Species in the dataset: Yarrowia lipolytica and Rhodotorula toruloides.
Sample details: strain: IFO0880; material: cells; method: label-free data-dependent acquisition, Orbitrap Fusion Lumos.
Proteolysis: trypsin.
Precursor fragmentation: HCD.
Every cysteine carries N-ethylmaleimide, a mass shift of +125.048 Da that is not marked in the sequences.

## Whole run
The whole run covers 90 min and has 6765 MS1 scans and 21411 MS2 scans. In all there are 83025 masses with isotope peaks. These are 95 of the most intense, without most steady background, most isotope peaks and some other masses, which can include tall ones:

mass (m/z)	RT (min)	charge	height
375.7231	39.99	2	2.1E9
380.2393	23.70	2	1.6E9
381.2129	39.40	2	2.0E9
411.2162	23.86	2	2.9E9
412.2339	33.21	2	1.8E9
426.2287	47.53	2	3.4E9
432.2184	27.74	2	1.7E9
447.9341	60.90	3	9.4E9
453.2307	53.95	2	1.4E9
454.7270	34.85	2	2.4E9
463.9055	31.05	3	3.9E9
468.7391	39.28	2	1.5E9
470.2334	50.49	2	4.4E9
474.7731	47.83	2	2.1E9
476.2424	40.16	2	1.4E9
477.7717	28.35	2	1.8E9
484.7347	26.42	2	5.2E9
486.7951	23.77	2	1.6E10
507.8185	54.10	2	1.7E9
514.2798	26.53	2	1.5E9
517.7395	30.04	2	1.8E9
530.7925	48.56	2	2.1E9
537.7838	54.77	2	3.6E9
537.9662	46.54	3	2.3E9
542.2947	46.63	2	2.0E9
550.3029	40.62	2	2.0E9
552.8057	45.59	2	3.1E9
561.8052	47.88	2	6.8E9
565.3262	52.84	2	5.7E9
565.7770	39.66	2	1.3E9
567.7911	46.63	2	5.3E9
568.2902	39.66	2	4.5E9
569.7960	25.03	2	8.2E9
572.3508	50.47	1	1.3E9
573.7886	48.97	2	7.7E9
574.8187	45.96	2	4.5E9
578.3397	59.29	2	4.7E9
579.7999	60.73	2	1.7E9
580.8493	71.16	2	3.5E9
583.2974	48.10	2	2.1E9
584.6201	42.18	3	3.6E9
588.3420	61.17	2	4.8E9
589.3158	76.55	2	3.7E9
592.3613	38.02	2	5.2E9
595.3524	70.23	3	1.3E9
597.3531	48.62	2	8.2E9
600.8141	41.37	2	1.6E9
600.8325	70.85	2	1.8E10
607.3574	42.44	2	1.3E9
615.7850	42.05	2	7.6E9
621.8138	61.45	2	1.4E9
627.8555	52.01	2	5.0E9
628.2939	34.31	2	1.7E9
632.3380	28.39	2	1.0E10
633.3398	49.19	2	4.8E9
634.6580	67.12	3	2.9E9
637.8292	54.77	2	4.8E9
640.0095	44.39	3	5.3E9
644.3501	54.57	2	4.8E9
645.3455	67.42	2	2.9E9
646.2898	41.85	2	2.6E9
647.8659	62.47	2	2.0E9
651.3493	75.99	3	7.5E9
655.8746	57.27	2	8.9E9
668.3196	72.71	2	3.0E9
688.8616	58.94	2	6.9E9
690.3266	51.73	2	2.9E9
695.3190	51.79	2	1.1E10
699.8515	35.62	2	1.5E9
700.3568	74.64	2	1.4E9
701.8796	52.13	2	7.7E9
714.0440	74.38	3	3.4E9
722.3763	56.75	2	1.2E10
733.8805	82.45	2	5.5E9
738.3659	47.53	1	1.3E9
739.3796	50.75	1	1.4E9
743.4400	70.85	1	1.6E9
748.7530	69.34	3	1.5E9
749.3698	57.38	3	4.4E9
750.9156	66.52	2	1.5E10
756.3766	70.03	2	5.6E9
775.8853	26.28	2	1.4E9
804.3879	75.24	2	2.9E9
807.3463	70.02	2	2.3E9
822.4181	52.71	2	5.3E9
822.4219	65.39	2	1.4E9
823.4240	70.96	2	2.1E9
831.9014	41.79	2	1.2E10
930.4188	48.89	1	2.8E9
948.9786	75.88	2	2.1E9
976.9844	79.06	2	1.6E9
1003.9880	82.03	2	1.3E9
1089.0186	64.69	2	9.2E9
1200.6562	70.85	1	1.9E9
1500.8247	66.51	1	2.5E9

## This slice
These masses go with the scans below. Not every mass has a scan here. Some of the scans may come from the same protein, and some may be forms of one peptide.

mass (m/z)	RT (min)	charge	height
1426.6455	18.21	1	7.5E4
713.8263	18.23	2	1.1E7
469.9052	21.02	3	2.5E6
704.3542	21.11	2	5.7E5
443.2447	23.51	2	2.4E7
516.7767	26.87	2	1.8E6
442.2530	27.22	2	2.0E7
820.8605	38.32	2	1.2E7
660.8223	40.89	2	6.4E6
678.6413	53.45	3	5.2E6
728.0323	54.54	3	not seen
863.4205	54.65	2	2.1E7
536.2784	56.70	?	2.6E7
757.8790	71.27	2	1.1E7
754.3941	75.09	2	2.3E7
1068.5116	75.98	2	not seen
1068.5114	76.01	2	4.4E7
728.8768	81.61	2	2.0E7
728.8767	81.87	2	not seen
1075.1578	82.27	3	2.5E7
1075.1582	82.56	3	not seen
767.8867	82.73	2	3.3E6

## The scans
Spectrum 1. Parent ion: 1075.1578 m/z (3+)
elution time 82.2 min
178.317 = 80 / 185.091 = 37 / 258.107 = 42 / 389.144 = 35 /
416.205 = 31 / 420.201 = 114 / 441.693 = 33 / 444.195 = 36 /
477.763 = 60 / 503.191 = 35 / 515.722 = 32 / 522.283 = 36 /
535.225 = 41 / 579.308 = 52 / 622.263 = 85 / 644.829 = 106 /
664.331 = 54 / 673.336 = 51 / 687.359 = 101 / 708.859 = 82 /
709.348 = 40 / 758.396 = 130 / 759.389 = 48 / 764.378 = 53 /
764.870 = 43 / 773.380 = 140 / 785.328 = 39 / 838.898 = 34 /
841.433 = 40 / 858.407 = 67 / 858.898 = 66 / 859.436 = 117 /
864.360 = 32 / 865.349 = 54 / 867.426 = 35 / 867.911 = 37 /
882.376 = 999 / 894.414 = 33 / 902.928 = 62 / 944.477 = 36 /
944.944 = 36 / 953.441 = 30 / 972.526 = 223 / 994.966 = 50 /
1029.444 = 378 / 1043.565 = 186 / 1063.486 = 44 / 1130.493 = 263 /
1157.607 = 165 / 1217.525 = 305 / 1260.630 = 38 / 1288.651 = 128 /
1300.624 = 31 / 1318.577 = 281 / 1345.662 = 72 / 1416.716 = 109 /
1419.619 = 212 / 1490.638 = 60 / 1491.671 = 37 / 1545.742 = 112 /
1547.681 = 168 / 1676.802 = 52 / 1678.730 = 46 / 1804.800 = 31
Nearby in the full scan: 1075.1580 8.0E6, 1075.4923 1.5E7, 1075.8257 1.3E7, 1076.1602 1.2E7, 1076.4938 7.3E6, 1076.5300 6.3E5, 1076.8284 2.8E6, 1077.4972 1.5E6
Peaks accounted for: 420.201 y3 +NMR, 535.225 y4 +D, 622.263 y5 +S, 785.328 y6 +Y, 882.376 y7 +P, 441.693 y7++, 1029.444 y8 +F, 1130.493 y9 +T, 1217.525 y10 +S, 1318.577 y11 +T, 1419.619 y12 +T, 1490.638 y13 +A, 1547.681 y14 +G, 1678.730 y15 +M, 416.205 b4, 687.359 b7 +TGL, 758.396 b8 +A, 859.436 b9 +T, 972.526 b10 +I, 1043.565 b11 +A, 522.283 b11++, 1157.607 b12 +N, 579.308 b12++, 1288.651 b13 +M, 644.829 b13++, 1345.662 b14 +G, 673.336 b14++, 1416.716 b15 +A, 708.859 b15++, 1545.742 b16 +E, 773.380 b16++, 1676.802 b17 +M, 838.898 b17++, 902.928 b19++ +GA, 953.441 b20++ +T, 864.360 y7-H2O, 865.349 y7-NH3, 841.433 b9-H2O, 477.763 b10-H2O++, 664.331 b14-H2O++, 764.378 b16-H2O++, 764.870 b16-NH3++, 858.407 b18-H2O++, 858.898 b18-NH3++, 894.414 b19-NH3++, 944.944 b20-NH3++, 994.966 b21-H2O++, 258.107 internal GAE
Peptide matches:
* RMGATGLATIANMGAEMGATTSTFPYSDNMR [99%]
From: Aconitate hydratase (Rt10032_c11g4609, A0A511KJN2)

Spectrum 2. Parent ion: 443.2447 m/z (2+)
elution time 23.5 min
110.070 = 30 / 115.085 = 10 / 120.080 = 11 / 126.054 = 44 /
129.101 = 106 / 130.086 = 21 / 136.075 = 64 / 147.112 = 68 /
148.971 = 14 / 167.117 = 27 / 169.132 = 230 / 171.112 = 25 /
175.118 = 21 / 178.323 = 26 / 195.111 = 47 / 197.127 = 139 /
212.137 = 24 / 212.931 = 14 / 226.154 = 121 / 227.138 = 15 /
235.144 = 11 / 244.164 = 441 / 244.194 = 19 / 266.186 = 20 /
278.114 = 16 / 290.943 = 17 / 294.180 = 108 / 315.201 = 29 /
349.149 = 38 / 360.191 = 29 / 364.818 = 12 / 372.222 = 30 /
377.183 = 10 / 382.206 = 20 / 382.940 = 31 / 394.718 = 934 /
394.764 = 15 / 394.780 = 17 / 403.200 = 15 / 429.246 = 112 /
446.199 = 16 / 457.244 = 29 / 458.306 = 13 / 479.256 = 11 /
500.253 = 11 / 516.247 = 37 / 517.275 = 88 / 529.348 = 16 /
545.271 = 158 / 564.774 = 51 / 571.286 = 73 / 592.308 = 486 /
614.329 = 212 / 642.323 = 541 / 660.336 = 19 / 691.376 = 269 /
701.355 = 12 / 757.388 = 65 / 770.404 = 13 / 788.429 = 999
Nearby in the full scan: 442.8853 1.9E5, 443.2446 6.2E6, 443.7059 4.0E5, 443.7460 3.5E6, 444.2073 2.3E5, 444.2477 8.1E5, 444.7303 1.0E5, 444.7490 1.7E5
Peaks accounted for: 147.112 y1 +K, 244.164 y2 +P, 315.201 y3 +A, 372.222 y4 +G, 429.246 y5 +G, 592.308 y6 +Y, 691.376 y7 +V, 788.429 y8 +P, 394.718 y8++, 195.111 b2 +PP, 294.180 b3 +V, 457.244 b4 +Y, 571.286 b6 +GG, 642.323 b7 +A, 129.101 y1-H2O, 130.086 y1-NH3, 226.154 y2-H2O, 227.138 y2-NH3, 167.117 a2, 266.186 a3, 614.329 a7, 169.132 internal PV-CO, 197.127 internal PV, 278.114 internal YGG, 349.149 internal YGGA, 360.191 internal PVY, 377.183 internal VYGG, 545.271 internal PVYGGA, 136.075 imm. Y
Peptide matches:
* PPVYGGAPK [99%]
From: BY PROTMAP: gi|647402062|emb|CDR48370.1| RHTO0S17e02190g1_1 [Rhodosporidium toruloides] (FGENESH: predicted gene_13.60, A0A0K3CL49)

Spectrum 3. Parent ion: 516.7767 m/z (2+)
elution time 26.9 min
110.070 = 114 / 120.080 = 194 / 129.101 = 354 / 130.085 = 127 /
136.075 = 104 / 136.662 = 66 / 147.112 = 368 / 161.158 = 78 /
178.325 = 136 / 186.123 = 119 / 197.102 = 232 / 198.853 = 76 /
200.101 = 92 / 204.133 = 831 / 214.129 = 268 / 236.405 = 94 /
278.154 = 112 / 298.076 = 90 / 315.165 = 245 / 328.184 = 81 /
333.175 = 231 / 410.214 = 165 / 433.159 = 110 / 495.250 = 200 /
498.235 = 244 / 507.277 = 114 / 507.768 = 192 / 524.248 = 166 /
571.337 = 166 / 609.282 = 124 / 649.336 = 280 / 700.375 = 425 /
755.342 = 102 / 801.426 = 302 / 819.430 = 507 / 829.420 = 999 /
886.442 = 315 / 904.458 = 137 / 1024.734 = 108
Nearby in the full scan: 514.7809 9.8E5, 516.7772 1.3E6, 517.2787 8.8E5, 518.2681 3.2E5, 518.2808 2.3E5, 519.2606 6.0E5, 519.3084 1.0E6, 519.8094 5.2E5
Peaks accounted for: 147.112 y1 +K, 204.133 y2 +G, 333.175 y3 +E, 609.282 y5 +FE, 819.430 y7 +PL, 410.214 y7++, 214.129 b2 +GR, 571.337 b5 +PLF, 700.375 b6 +E, 829.420 b7 +E, 886.442 b8 +G, 129.101 y1-H2O, 130.085 y1-NH3, 186.123 y2-H2O, 315.165 y3-H2O, 801.426 y7-H2O, 197.102 b2-NH3, 507.768 prec-H2O++, 120.080 imm. F
Peptide matches:
* GRPLFEEGK [99%]
From: Aconitate hydratase (Rt10032_c11g4609, A0A511KJN2)

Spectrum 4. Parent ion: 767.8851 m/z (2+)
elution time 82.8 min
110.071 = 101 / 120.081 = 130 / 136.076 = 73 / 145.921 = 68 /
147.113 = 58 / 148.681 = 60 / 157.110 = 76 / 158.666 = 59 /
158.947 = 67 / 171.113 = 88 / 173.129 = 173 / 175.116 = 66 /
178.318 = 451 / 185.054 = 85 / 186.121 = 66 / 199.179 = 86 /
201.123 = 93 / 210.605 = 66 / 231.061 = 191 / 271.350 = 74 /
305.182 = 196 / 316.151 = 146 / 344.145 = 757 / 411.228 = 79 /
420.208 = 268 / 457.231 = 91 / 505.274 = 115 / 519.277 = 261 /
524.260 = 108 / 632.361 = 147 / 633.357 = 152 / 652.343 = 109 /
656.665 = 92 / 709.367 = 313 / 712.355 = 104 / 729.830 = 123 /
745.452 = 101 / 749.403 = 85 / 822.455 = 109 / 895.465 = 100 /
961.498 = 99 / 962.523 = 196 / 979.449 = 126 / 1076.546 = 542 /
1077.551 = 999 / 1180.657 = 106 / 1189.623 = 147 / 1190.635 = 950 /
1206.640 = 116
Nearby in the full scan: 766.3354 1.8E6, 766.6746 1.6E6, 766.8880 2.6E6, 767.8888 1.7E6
Peaks accounted for: -
Peptide matches: none found

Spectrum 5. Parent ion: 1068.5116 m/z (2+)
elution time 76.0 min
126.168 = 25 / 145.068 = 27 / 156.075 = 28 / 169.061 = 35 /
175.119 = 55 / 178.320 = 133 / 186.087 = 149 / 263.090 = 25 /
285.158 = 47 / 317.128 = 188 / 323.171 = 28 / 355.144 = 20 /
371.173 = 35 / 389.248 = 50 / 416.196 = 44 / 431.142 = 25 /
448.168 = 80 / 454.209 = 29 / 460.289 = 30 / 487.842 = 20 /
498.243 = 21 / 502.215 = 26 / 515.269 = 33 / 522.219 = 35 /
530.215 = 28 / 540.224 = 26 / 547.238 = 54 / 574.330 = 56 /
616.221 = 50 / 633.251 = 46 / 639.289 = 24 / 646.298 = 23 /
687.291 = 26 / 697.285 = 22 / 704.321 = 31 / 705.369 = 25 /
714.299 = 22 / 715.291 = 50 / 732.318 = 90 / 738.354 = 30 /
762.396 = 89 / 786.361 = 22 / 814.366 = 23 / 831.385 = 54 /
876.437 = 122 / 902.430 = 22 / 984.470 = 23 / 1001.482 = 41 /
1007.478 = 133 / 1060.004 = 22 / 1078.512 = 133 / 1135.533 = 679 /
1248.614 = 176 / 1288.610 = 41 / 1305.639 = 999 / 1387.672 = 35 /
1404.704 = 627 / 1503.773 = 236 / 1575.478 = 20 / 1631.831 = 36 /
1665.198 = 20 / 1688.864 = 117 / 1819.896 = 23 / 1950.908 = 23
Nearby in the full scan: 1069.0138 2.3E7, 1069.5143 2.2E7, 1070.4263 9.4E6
Peaks accounted for: 175.119 y1 +R, 389.248 y3 +TL, 460.289 y4 +A, 574.330 y5 +N, 705.369 y6 +M, 762.396 y7 +G, 876.437 y8 +N, 1007.478 y9 +M, 1078.512 y10 +A, 1135.533 y11 +G, 1248.614 y12 +L, 1305.639 y13 +G, 1404.704 y14 +V, 1503.773 y15 +V, 1631.831 y16 +Q, 1688.864 y17 +G, 1819.896 y18 +M, 186.087 b2 +GQ, 317.128 b3 +M, 448.168 b4 +M, 633.251 b6 +GQ, 732.318 b7 +V, 831.385 b8 +V, 1001.482 b10 +GL, 1288.610 y13-NH3, 1387.672 y14-NH3, 169.061 b2-NH3, 431.142 b4-NH3, 616.221 b6-NH3, 714.299 b7-H2O, 715.291 b7-NH3, 814.366 b8-NH3, 984.470 b10-NH3, 704.321 a7, 1060.004 prec-NH3++, 263.090 internal MM, 285.158 internal GQV, 416.196 internal MGQV
Peptide matches:
* GQMMGQVVGLGAMNGMNATLR [99%]
From: BY PROTMAP: gi|647398343|emb|CDR42166.1| RHTO0S06e10528g1_1 [Rhodosporidium toruloides] (FGENESH: predicted gene_3.602, A0A0K3CCN0)

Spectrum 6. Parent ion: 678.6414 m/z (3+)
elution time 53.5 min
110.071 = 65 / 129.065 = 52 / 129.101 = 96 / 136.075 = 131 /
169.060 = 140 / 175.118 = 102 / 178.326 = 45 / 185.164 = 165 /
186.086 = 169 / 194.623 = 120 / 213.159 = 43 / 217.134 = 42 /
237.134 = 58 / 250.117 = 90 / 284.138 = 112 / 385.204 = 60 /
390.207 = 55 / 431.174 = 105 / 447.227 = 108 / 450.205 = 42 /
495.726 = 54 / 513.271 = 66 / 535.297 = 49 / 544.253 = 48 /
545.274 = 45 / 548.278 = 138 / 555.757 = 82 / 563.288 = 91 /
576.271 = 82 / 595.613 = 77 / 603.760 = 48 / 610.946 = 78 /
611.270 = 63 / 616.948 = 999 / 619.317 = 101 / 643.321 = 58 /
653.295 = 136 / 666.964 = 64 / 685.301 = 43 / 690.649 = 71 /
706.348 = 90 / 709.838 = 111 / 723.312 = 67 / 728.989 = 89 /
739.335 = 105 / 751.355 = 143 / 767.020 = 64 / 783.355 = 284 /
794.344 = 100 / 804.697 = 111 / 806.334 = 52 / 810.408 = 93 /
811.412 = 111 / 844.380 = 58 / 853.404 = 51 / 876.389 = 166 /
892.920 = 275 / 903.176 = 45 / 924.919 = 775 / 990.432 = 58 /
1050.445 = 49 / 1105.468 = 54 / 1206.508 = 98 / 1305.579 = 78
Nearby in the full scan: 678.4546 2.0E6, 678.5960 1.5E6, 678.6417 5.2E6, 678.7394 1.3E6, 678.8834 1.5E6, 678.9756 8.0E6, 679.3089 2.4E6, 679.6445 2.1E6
Peaks accounted for: 175.118 y1 +R, 390.207 y4 +GSA, 576.271 y6 +GE, 739.335 y7 +Y, 990.432 y9 +HN, 495.726 y9++, 1105.468 y10 +D, 1206.508 y11 +T, 603.760 y11++, 1305.579 y12 +V, 653.295 y12++, 709.838 y13++ +I, 783.355 y14++ +M(ox), 876.389 y15++ +W, 924.919 y16++ +P, 616.948 y16+++, 186.086 b2 +GQ, 751.355 y14-CH4SO++, 892.920 y16-CH4SO++, 169.060 b2-NH3, 810.408 b7-H2O, 431.174 internal PWM(ox), 643.321 internal PWM(ox)IV, 110.071 imm. H, 136.075 imm. Y
Peptide matches:
* GQPWM(ox)IVTDHNYGEGSAR [99%]
From: Aconitate hydratase (Rt10032_c11g4609, A0A511KJN2)

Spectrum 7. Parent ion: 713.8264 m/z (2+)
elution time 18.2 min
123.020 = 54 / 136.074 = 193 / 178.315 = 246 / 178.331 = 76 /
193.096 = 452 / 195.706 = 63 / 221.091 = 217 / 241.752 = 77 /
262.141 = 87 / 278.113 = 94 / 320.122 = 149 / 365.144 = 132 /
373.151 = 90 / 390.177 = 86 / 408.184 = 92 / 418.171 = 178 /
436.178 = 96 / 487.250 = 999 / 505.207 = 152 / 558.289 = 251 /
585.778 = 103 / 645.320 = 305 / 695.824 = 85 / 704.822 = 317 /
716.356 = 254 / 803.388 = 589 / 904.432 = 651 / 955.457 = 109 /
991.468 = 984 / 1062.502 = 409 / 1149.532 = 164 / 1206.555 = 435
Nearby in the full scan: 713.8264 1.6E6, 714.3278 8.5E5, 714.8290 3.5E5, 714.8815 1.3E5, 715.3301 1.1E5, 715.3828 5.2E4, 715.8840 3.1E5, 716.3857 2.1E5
Peaks accounted for: 262.141 y2 +DK, 487.250 y4 +PQ, 558.289 y5 +A, 645.320 y6 +S, 716.356 y7 +A, 803.388 y8 +S, 904.432 y9 +T, 991.468 y10 +S, 1062.502 y11 +A, 1149.532 y12 +S, 1206.555 y13 +G, 221.091 b2 +GY, 278.113 b3 +G, 365.144 b4 +S, 436.178 b5 +A, 418.171 b5-H2O, 505.207 b6-H2O, 193.096 a2, 408.184 a5, 704.822 prec-H2O++, 136.074 imm. Y
Peptide matches:
* GYGSASTSASAPQDK [99%]
From: Uncharacterized protein (AAT19DRAFT_13599, A0A2T0AC04)

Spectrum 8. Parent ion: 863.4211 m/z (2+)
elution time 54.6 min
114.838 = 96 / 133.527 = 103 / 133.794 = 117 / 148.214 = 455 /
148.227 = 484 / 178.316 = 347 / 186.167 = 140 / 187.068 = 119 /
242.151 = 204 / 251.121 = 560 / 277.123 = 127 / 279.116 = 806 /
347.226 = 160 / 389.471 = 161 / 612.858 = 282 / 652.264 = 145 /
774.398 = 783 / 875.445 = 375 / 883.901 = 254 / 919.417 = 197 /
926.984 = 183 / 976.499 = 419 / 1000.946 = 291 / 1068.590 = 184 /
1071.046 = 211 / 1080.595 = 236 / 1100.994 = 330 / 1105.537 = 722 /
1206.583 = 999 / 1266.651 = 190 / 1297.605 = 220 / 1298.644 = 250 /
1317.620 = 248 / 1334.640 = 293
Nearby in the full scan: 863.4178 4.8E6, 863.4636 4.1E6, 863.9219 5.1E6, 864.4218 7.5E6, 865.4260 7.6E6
Peaks accounted for: 347.226 y3 +SLK, 774.398 y7, 875.445 y8 +T, 976.499 y9 +T, 1105.537 y10 +E, 1206.583 y11 +T, 1334.640 y12 +Q, 279.116 b2 +MF, 1317.620 y12-NH3, 251.121 a2, 242.151 internal IQ
Peptide matches:
* MFIQTETTPNTDSLK [99%]
From: a variant or close relative of Aconitate hydratase (Rt10032_c11g4609, A0A511KJN2)

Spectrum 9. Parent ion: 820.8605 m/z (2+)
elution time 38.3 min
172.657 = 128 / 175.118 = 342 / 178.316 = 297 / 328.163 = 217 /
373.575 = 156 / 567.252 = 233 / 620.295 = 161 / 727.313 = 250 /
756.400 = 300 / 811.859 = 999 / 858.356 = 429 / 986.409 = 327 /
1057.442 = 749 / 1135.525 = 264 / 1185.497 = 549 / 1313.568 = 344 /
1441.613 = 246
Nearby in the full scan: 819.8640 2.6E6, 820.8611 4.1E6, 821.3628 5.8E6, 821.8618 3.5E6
Peaks accounted for: 175.118 y1 +R, 727.313 y5, 858.356 y6 +M, 986.409 y7 +Q, 1057.442 y8 +A, 1185.497 y9 +Q, 1313.568 y10 +Q, 1441.613 y11 +Q, 328.163 b3 +QAQ, 567.252 b5-NH3, 811.859 prec-H2O++
Peptide matches:
* QAQQQAQMEEYMR [99%]
From: ENTH domain-containing protein (AAT19DRAFT_12270, A0A2T0AFR9)

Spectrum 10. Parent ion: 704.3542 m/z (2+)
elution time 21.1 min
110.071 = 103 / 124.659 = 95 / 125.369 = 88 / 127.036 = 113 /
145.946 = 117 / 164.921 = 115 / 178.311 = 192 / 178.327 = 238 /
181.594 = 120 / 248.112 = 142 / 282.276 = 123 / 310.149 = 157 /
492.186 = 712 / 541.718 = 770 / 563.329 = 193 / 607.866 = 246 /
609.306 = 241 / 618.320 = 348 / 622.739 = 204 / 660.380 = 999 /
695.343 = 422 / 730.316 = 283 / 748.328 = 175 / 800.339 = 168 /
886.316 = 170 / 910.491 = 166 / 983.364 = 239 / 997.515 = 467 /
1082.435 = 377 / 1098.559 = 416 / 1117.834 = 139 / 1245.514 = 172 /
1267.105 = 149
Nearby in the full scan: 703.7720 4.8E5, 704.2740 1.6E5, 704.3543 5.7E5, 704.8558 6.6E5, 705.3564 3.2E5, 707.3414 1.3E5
Peaks accounted for: 563.329 y5, 660.380 y6 +P, 910.491 y8 +SY, 997.515 y9 +S, 1098.559 y10 +T, 618.320 y11++ +H, 310.149 b3 +ATH, 748.328 b7, 609.306 y11-H2O++, 730.316 b7-H2O, 695.343 prec-H2O++, 110.071 imm. H
Peptide matches:
* ATHTSSYPPPPPR [99%]
From: Aconitate hydratase (Rt10032_c11g4609, A0A511KJN2)

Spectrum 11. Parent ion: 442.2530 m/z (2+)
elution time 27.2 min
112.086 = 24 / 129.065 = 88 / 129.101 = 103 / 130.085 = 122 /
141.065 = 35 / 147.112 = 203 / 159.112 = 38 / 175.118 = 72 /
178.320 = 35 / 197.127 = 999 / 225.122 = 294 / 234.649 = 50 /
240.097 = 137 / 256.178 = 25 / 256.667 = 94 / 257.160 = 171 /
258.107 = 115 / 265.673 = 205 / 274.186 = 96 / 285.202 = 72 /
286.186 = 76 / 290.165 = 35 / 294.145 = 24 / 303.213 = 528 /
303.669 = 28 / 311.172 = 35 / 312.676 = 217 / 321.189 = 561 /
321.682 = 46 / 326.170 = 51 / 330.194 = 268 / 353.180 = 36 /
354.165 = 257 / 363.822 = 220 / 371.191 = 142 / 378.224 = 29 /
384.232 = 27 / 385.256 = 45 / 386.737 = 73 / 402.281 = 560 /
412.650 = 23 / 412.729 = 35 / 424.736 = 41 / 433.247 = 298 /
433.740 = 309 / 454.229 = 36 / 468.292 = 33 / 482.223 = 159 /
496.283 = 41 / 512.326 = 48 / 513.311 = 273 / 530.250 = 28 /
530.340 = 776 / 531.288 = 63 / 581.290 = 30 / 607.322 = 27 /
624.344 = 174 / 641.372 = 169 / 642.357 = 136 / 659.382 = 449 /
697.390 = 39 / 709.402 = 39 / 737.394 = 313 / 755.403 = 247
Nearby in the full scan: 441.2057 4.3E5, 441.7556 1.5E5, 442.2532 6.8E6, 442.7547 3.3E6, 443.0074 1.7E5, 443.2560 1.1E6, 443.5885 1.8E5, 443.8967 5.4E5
Peaks accounted for: 147.112 y1 +K, 303.213 y2 +R, 402.281 y3 +V, 530.340 y4 +Q, 265.673 y4++, 659.382 y5 +E, 330.194 y5++, 386.737 y6++ +L, 225.122 b2 +(pyro)-QL, 354.165 b3 +E, 482.223 b4 +Q, 581.290 b5 +V, 737.394 b6 +R, 129.101 y1-H2O, 130.085 y1-NH3, 285.202 y2-H2O, 286.186 y2-NH3, 385.256 y3-NH3, 512.326 y4-H2O, 513.311 y4-NH3, 257.160 y4-NH3++, 641.372 y5-H2O, 642.357 y5-NH3, 321.189 y5-H2O++, 321.682 y5-NH3++, 378.224 y6-NH3++, 197.127 a2, 326.170 a3, 454.229 a4, 709.402 a6, 433.247 prec-H2O++, 433.740 prec-NH3++, 240.097 internal EQ-H2O, 256.178 internal VR, 258.107 internal EQ, 353.180 internal LEQ-H2O, 371.191 internal LEQ, 384.232 internal QVR, 112.086 imm. R-NH3
Peptide matches:
* (pyro)-QLEQVRK [95%]
From: a variant or close relative of Aconitate hydratase (Rt10032_c11g4609, A0A511KJN2)

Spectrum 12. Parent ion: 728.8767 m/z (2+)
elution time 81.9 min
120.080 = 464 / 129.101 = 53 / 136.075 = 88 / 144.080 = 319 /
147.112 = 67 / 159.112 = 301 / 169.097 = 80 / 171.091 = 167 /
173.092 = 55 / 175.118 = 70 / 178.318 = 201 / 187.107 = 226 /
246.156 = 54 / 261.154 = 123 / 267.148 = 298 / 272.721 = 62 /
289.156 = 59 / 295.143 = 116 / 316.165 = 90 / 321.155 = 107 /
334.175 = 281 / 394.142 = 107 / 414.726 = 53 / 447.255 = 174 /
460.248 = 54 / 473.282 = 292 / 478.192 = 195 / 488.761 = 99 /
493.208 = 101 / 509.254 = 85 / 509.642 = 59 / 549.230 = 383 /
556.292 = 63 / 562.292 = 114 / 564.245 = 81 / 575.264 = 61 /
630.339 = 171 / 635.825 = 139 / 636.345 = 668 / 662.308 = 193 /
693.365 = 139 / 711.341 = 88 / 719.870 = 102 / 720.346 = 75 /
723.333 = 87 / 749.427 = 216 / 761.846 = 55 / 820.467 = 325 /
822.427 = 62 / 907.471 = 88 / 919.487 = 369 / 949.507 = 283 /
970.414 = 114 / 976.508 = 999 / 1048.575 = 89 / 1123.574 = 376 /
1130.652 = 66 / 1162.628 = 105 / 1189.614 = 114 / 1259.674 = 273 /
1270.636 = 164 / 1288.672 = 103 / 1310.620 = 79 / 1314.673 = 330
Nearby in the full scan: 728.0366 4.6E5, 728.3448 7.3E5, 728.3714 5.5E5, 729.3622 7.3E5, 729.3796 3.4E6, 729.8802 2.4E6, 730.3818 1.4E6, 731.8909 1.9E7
Peaks accounted for: 147.112 y1 +K, 261.154 y2 +N, 447.255 y4 +SV, 822.427 y7 +DFI, 919.487 y8 +P, 460.248 y8++, 976.508 y9 +G, 488.761 y9++, 1123.574 y10 +F, 562.292 y10++, 1270.636 y11 +F, 635.825 y11++, 187.107 b2 +SV, 334.175 b3 +F, 1310.620 b12, 129.101 y1-H2O, 169.097 b2-H2O, 316.165 b3-H2O, 159.112 a2, 719.870 prec-H2O++, 120.080 imm. F
Peptide matches:
* SVFFGPDFISVNK [99%]
From: Aconitate hydratase (Rt10032_c11g4609, A0A511KJN2)

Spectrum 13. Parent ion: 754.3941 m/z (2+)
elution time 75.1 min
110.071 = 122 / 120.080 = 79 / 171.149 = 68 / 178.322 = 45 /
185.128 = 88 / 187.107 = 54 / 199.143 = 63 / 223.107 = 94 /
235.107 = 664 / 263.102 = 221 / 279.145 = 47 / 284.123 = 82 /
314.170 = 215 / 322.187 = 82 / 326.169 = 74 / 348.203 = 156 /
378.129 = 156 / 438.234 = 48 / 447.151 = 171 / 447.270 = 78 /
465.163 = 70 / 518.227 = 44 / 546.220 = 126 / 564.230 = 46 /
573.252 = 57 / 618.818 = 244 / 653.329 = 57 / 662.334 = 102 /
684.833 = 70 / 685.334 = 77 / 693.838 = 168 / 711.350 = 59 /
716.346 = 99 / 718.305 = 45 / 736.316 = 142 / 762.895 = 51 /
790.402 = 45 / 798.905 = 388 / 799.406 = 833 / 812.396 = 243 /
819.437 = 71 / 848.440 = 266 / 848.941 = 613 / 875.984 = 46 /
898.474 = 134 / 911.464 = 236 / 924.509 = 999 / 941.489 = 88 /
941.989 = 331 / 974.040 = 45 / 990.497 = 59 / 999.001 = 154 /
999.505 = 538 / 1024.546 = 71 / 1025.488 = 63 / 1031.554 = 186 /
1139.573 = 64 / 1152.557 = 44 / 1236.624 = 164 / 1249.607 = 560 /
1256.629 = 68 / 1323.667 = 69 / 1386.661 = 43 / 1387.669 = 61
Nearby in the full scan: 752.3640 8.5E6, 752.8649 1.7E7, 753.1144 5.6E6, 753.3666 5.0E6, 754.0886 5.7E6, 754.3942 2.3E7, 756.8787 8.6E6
Peaks accounted for: 438.234 y4, 711.350 y7 +AMA, 812.396 y8 +T, 911.464 y9 +V, 1024.546 y10 +I, 1139.573 y11 +D, 1236.624 y12 +P, 618.818 y12++, 1323.667 y13 +S, 662.334 y13++, 185.128 b2 +LA, 999.505 b10, 187.107 y2-NH3, 653.329 y13-H2O++, 326.169 internal PDI, 120.080 imm. F
Peptide matches:
* LASPDIVTAMAFSGK [99%]
From: Aconitate hydratase (Rt10032_c11g4609, A0A511KJN2)

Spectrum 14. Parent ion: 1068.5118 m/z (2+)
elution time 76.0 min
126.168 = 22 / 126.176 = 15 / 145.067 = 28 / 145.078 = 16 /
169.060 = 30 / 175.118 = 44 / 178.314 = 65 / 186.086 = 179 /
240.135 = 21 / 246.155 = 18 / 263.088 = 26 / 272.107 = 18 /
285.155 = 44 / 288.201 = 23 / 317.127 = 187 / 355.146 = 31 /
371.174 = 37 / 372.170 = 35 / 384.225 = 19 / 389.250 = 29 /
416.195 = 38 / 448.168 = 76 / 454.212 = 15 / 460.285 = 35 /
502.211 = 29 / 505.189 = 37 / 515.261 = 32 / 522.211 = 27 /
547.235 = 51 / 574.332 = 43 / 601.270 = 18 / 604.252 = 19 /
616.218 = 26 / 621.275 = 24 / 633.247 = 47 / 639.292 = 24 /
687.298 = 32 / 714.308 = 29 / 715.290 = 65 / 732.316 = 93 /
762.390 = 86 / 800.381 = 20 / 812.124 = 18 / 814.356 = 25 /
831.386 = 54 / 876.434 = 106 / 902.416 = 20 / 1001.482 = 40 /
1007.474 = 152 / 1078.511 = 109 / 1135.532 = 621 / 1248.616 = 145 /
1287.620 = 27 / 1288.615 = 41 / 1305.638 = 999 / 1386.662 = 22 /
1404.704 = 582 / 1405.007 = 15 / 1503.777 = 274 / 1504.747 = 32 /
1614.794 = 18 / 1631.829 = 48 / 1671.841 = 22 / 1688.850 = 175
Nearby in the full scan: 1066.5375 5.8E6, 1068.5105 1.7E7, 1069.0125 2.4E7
The same precursor as scan 5 and at about the same time. Recurring here: scan 5's y10, y11, y12, y13, y14, y15, y16 and y17.
Peaks accounted for: 175.118 y1 +R, 288.201 y2 +L, 389.250 y3 +T, 460.285 y4 +A, 574.332 y5 +N, 762.390 y7 +GM, 876.434 y8 +N, 1007.474 y9 +M, 1078.511 y10 +A, 1135.532 y11 +G, 1248.616 y12 +L, 1305.638 y13 +G, 1404.704 y14 +V, 1503.777 y15 +V, 1631.829 y16 +Q, 1688.850 y17 +G, 186.086 b2 +GQ, 317.127 b3 +M, 448.168 b4 +M, 505.189 b5 +G, 633.247 b6 +Q, 732.316 b7 +V, 831.386 b8 +V, 1001.482 b10 +GL, 1287.620 y13-H2O, 1288.615 y13-NH3, 1614.794 y16-NH3, 169.060 b2-NH3, 616.218 b6-NH3, 714.308 b7-H2O, 715.290 b7-NH3, 814.356 b8-NH3, 263.088 internal MM, 285.155 internal GQV, 384.225 internal GQVV, 416.195 internal MGQV
Peptide matches:
* GQMMGQVVGLGAMNGMNATLR [99%]
From: BY PROTMAP: gi|647398343|emb|CDR42166.1| RHTO0S06e10528g1_1 [Rhodosporidium toruloides] (FGENESH: predicted gene_3.602, A0A0K3CCN0)

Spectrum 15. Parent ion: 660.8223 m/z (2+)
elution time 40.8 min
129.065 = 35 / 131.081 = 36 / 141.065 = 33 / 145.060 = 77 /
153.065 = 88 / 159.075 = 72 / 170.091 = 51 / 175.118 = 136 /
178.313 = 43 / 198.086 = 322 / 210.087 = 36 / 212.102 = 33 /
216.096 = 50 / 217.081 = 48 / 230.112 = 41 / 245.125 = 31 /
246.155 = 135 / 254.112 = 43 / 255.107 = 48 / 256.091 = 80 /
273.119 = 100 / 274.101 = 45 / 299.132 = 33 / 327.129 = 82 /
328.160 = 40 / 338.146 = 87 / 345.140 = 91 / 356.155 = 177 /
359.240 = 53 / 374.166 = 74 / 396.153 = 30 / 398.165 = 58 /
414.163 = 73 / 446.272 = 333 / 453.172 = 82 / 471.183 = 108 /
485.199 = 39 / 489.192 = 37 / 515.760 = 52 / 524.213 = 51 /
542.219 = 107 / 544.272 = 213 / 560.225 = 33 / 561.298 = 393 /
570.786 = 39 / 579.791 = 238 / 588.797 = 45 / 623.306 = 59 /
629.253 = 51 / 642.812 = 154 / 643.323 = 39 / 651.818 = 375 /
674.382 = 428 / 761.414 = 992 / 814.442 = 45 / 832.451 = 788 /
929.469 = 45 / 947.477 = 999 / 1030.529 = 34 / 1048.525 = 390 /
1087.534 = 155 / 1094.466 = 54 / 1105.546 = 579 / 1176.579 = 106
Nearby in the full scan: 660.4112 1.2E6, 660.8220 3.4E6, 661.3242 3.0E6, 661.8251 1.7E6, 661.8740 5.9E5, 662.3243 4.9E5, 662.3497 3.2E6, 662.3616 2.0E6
Peaks accounted for: 175.118 y1 +R, 246.155 y2 +A, 359.240 y3 +I, 446.272 y4 +S, 561.298 y5 +D, 674.382 y6 +L, 761.414 y7 +S, 832.451 y8 +A, 947.477 y9 +D, 1048.525 y10 +T, 1105.546 y11 +G, 1176.579 y12 +A, 588.797 y12++, 145.060 b2 +GS, 216.096 b3 +A, 273.119 b4 +G, 374.166 b5 +T, 489.192 b6 +D, 560.225 b7 +A, 544.272 y5-NH3, 814.442 y8-H2O, 929.469 y9-H2O, 515.760 y10-H2O++, 1087.534 y11-H2O, 579.791 y12-H2O++, 623.306 y13-H2O++, 198.086 b3-H2O, 255.107 b4-H2O, 356.155 b5-H2O, 471.183 b6-H2O, 542.219 b7-H2O, 629.253 b8-H2O, 245.125 a4, 651.818 prec-H2O++, 129.065 internal AG, 131.081 internal SA-CO, 141.065 internal SA-H2O, 159.075 internal SA, 212.102 internal AGT-H2O, 217.081 internal TD, 230.112 internal AGT, 256.091 internal GTD-H2O, 274.101 internal GTD, 345.140 internal AGTD
Peptide matches:
* GSAGTDASLDSIAR [99%]
From: Uncharacterized protein (FGENESH: predicted gene_11.291, A0A0K3CJS8)

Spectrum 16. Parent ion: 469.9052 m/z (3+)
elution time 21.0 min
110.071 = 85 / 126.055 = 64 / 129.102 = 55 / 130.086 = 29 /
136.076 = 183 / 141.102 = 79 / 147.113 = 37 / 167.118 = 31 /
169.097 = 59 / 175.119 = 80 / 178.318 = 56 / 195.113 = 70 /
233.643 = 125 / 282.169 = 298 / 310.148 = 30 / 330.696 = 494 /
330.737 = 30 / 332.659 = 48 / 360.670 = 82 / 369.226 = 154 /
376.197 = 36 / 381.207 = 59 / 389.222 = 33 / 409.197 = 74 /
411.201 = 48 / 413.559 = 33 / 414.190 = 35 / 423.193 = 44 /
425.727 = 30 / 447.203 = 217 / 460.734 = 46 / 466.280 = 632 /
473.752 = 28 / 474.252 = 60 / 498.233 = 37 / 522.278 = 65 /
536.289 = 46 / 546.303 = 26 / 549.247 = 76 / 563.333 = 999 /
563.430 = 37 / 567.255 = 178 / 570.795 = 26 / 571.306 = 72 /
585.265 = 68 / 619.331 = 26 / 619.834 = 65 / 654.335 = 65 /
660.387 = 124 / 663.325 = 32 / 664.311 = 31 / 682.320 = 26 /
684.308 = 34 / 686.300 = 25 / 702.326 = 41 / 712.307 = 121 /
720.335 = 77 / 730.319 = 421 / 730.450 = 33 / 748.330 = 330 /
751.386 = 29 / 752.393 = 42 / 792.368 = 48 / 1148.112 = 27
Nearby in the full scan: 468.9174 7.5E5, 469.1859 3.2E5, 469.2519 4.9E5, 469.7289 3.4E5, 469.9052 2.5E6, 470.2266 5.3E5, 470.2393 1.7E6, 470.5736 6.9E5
The same neutral mass as scan 10, in a different charge state and at about the same time. The peaks in common include that scan's b3, b7, y5 and y6.
Peaks accounted for: 175.119 y1 +R, 369.226 y3 +PP, 466.280 y4 +P, 233.643 y4++, 563.333 y5 +P, 282.169 y5++, 660.387 y6 +P, 330.696 y6++, 310.148 b3 +ATH, 411.201 b4 +T, 498.233 b5 +S, 585.265 b6 +S, 748.330 b7 +Y, 423.193 b8++ +P, 546.303 y5-NH3, 567.255 b6-H2O, 730.319 b7-H2O, 414.190 b8-H2O++, 720.335 a7, 167.118 internal PP-CO, 195.113 internal PP, 389.222 internal PPPP, 110.071 imm. H, 136.076 imm. Y
Peptide matches:
* ATHTSSYPPPPPR [99%]
From: Aconitate hydratase (Rt10032_c11g4609, A0A511KJN2)

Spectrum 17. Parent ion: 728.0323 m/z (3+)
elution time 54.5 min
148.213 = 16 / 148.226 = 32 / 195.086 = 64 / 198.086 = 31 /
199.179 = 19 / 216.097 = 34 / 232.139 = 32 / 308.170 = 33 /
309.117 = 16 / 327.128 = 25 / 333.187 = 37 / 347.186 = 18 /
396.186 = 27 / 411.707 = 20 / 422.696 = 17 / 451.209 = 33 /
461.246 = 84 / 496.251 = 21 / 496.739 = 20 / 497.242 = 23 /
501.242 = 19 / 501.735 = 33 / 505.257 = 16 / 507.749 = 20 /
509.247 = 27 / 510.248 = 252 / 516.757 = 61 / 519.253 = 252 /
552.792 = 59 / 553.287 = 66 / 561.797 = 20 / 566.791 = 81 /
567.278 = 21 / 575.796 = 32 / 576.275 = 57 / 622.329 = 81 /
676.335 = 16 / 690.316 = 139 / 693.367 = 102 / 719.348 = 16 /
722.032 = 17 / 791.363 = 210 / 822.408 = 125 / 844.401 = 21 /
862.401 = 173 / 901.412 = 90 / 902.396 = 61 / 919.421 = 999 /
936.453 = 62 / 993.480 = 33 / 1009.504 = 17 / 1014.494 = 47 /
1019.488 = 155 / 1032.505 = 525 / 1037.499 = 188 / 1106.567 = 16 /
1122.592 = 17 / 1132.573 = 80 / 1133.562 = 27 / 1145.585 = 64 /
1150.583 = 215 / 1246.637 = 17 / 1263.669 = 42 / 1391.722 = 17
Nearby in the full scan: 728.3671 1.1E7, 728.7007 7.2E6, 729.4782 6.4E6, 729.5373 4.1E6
Peaks accounted for: 232.139 y2 +GR, 333.187 y3 +T, 461.246 y4 +Q, 576.275 y5 +D, 690.316 y6 +N, 791.363 y7 +T, 396.186 y7++, 862.401 y8 +A, 919.421 y9 +G, 1032.505 y10 +I, 516.757 y10++, 1145.585 y11 +L, 1246.637 y12 +T, 195.086 b2 +GH, 308.170 b3 +L, 509.247 b5 +SN, 622.329 b6 +L, 693.367 b7 +A, 347.186 b7++, 822.408 b8 +E, 411.707 b8++, 936.453 b9 +N, 1037.499 b10 +T, 519.253 b10++, 1150.583 b11 +L, 575.796 b11++, 1263.669 b12 +I, 1391.722 b14 +GA, 422.696 y8-H2O++, 901.412 y9-H2O, 902.396 y9-NH3, 451.209 y9-H2O++, 1014.494 y10-H2O, 507.749 y10-H2O++, 676.335 b7-NH3, 1019.488 b10-H2O, 510.248 b10-H2O++, 1132.573 b11-H2O, 1133.562 b11-NH3, 566.791 b11-H2O++, 567.278 b11-NH3++, 1009.504 a10, 1122.592 a11, 722.032 prec-H2O+++, 198.086 internal NT-H2O, 216.097 internal NT
Peptide matches:
* GHLSNLAENTLIGATNDQTGR [99%]
From: Aconitate hydratase (Rt10032_c11g4609, A0A511KJN2)

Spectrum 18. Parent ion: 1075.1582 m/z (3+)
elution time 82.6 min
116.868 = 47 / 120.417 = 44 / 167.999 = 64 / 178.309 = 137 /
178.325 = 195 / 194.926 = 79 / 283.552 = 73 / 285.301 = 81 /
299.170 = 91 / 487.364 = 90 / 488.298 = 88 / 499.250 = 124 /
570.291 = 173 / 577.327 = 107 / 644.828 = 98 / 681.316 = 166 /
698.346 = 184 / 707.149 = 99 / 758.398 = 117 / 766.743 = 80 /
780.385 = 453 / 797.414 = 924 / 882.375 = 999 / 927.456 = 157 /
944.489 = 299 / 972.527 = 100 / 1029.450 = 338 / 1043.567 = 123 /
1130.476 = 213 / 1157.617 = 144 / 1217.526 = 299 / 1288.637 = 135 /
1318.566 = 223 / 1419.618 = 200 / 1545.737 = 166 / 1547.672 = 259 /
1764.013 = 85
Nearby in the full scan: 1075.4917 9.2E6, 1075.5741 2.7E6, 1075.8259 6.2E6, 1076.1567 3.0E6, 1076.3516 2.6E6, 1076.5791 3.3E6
Same precursor as scan 1 and at about the same time. Shared peaks include scan 1's b16, y7, y8, y9, y10, y11, y12 and y14.
Peaks accounted for: 882.375 y7, 1029.450 y8 +F, 1130.476 y9 +T, 1217.526 y10 +S, 1318.566 y11 +T, 1419.618 y12 +T, 1547.672 y14 +GA, 758.398 b8, 972.527 b10 +TI, 1043.567 b11 +A, 1157.617 b12 +N, 1288.637 b13 +M, 644.828 b13++, 1545.737 b16 +GAE, 499.250 b5-H2O, 299.170 internal IAN
Peptide matches:
* RMGATGLATIANMGAEMGATTSTFPYSDNMR [90%]
From: Aconitate hydratase (Rt10032_c11g4609, A0A511KJN2)

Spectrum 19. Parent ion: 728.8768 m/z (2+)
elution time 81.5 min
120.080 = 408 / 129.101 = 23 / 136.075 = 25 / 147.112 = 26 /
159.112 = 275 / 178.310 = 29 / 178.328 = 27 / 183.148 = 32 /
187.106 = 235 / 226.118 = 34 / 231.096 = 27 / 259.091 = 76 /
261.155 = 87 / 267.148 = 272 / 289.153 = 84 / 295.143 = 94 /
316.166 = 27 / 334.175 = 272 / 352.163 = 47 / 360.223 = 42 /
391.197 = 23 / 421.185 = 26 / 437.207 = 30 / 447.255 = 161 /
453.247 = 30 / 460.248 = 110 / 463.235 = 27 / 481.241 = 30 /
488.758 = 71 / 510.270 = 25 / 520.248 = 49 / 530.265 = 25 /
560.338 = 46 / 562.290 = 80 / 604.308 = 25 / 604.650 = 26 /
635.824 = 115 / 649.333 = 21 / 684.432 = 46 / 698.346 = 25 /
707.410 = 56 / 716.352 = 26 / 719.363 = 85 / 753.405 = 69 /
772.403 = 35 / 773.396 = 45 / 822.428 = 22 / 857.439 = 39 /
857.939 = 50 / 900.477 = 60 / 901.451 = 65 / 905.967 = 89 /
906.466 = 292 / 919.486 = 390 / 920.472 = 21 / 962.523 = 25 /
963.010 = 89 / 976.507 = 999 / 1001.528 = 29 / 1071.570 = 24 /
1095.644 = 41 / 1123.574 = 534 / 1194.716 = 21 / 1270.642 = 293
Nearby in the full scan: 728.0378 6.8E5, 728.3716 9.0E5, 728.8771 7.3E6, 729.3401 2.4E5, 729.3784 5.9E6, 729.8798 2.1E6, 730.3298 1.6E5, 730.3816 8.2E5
Same precursor as scan 12 and at about the same time. The peaks in common include scan 12's y8, y8++, y9, y9++, y10, y10++, y11 and y11++.
Peaks accounted for: 147.112 y1 +K, 261.155 y2 +N, 360.223 y3 +V, 447.255 y4 +S, 560.338 y5 +I, 707.410 y6 +F, 822.428 y7 +D, 919.486 y8 +P, 460.248 y8++, 976.507 y9 +G, 488.758 y9++, 1123.574 y10 +F, 562.290 y10++, 1270.642 y11 +F, 635.824 y11++, 187.106 b2 +SV, 334.175 b3 +F, 481.241 b4 +F, 129.101 y1-H2O, 316.166 b3-H2O, 463.235 b4-H2O, 159.112 a2, 453.247 a4, 267.148 internal FF-CO, 295.143 internal FF, 352.163 internal FFG, 120.080 imm. F
Peptide matches:
* SVFFGPDFISVNK [99%]
From: Aconitate hydratase (Rt10032_c11g4609, A0A511KJN2)

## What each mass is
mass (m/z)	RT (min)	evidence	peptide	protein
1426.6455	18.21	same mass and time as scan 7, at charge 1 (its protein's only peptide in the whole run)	GYGSASTSASAPQDK	Uncharacterized protein (A0A2T0AC04) (rests on one peptide)
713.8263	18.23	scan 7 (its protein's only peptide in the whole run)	GYGSASTSASAPQDK	Uncharacterized protein (A0A2T0AC04) (rests on one peptide)
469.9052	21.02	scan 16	ATHTSSYPPPPPR	Aconitate hydratase (A0A511KJN2)
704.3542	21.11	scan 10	ATHTSSYPPPPPR	Aconitate hydratase (A0A511KJN2)
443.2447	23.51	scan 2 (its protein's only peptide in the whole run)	PPVYGGAPK	BY PROTMAP: gi|647402062|emb|CDR48370.1| RHTO0S17e02190g1_1 [Rhodosporidium toruloides] (A0A0K3CL49) (rests on one peptide)
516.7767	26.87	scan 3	GRPLFEEGK	Aconitate hydratase (A0A511KJN2)
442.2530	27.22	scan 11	(pyro)-QLEQVRK	a variant or close relative of Aconitate hydratase (A0A511KJN2)
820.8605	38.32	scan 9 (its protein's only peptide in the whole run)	QAQQQAQMEEYMR	ENTH domain-containing protein (A0A2T0AFR9) (rests on one peptide)
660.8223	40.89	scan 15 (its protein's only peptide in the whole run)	GSAGTDASLDSIAR	Uncharacterized protein (A0A0K3CJS8) (rests on one peptide)
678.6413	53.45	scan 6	GQPWM(ox)IVTDHNYGEGSAR	Aconitate hydratase (A0A511KJN2)
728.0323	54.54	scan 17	GHLSNLAENTLIGATNDQTGR	Aconitate hydratase (A0A511KJN2)
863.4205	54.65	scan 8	MFIQTETTPNTDSLK	a variant or close relative of Aconitate hydratase (A0A511KJN2)
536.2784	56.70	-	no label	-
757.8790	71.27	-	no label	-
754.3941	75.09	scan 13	LASPDIVTAMAFSGK	Aconitate hydratase (A0A511KJN2)
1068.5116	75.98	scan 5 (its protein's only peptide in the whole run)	GQMMGQVVGLGAMNGMNATLR	BY PROTMAP: gi|647398343|emb|CDR42166.1| RHTO0S06e10528g1_1 [Rhodosporidium toruloides] (A0A0K3CCN0) (rests on one peptide)
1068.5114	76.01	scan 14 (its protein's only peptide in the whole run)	GQMMGQVVGLGAMNGMNATLR	BY PROTMAP: gi|647398343|emb|CDR42166.1| RHTO0S06e10528g1_1 [Rhodosporidium toruloides] (A0A0K3CCN0) (rests on one peptide)
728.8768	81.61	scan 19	SVFFGPDFISVNK	Aconitate hydratase (A0A511KJN2)
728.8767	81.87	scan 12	SVFFGPDFISVNK	Aconitate hydratase (A0A511KJN2)
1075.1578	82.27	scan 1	RMGATGLATIANMGAEMGATTSTFPYSDNMR	Aconitate hydratase (A0A511KJN2)
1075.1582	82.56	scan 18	RMGATGLATIANMGAEMGATTSTFPYSDNMR	Aconitate hydratase (A0A511KJN2)
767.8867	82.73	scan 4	no label	-

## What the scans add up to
- Scans 1, 3, 6, 8, 10, 11, 12, 13, 16, 17, 18 and 19: 9 peptides of Aconitate hydratase (Rt10032_c11g4609, A0A511KJN2) or of its close relatives.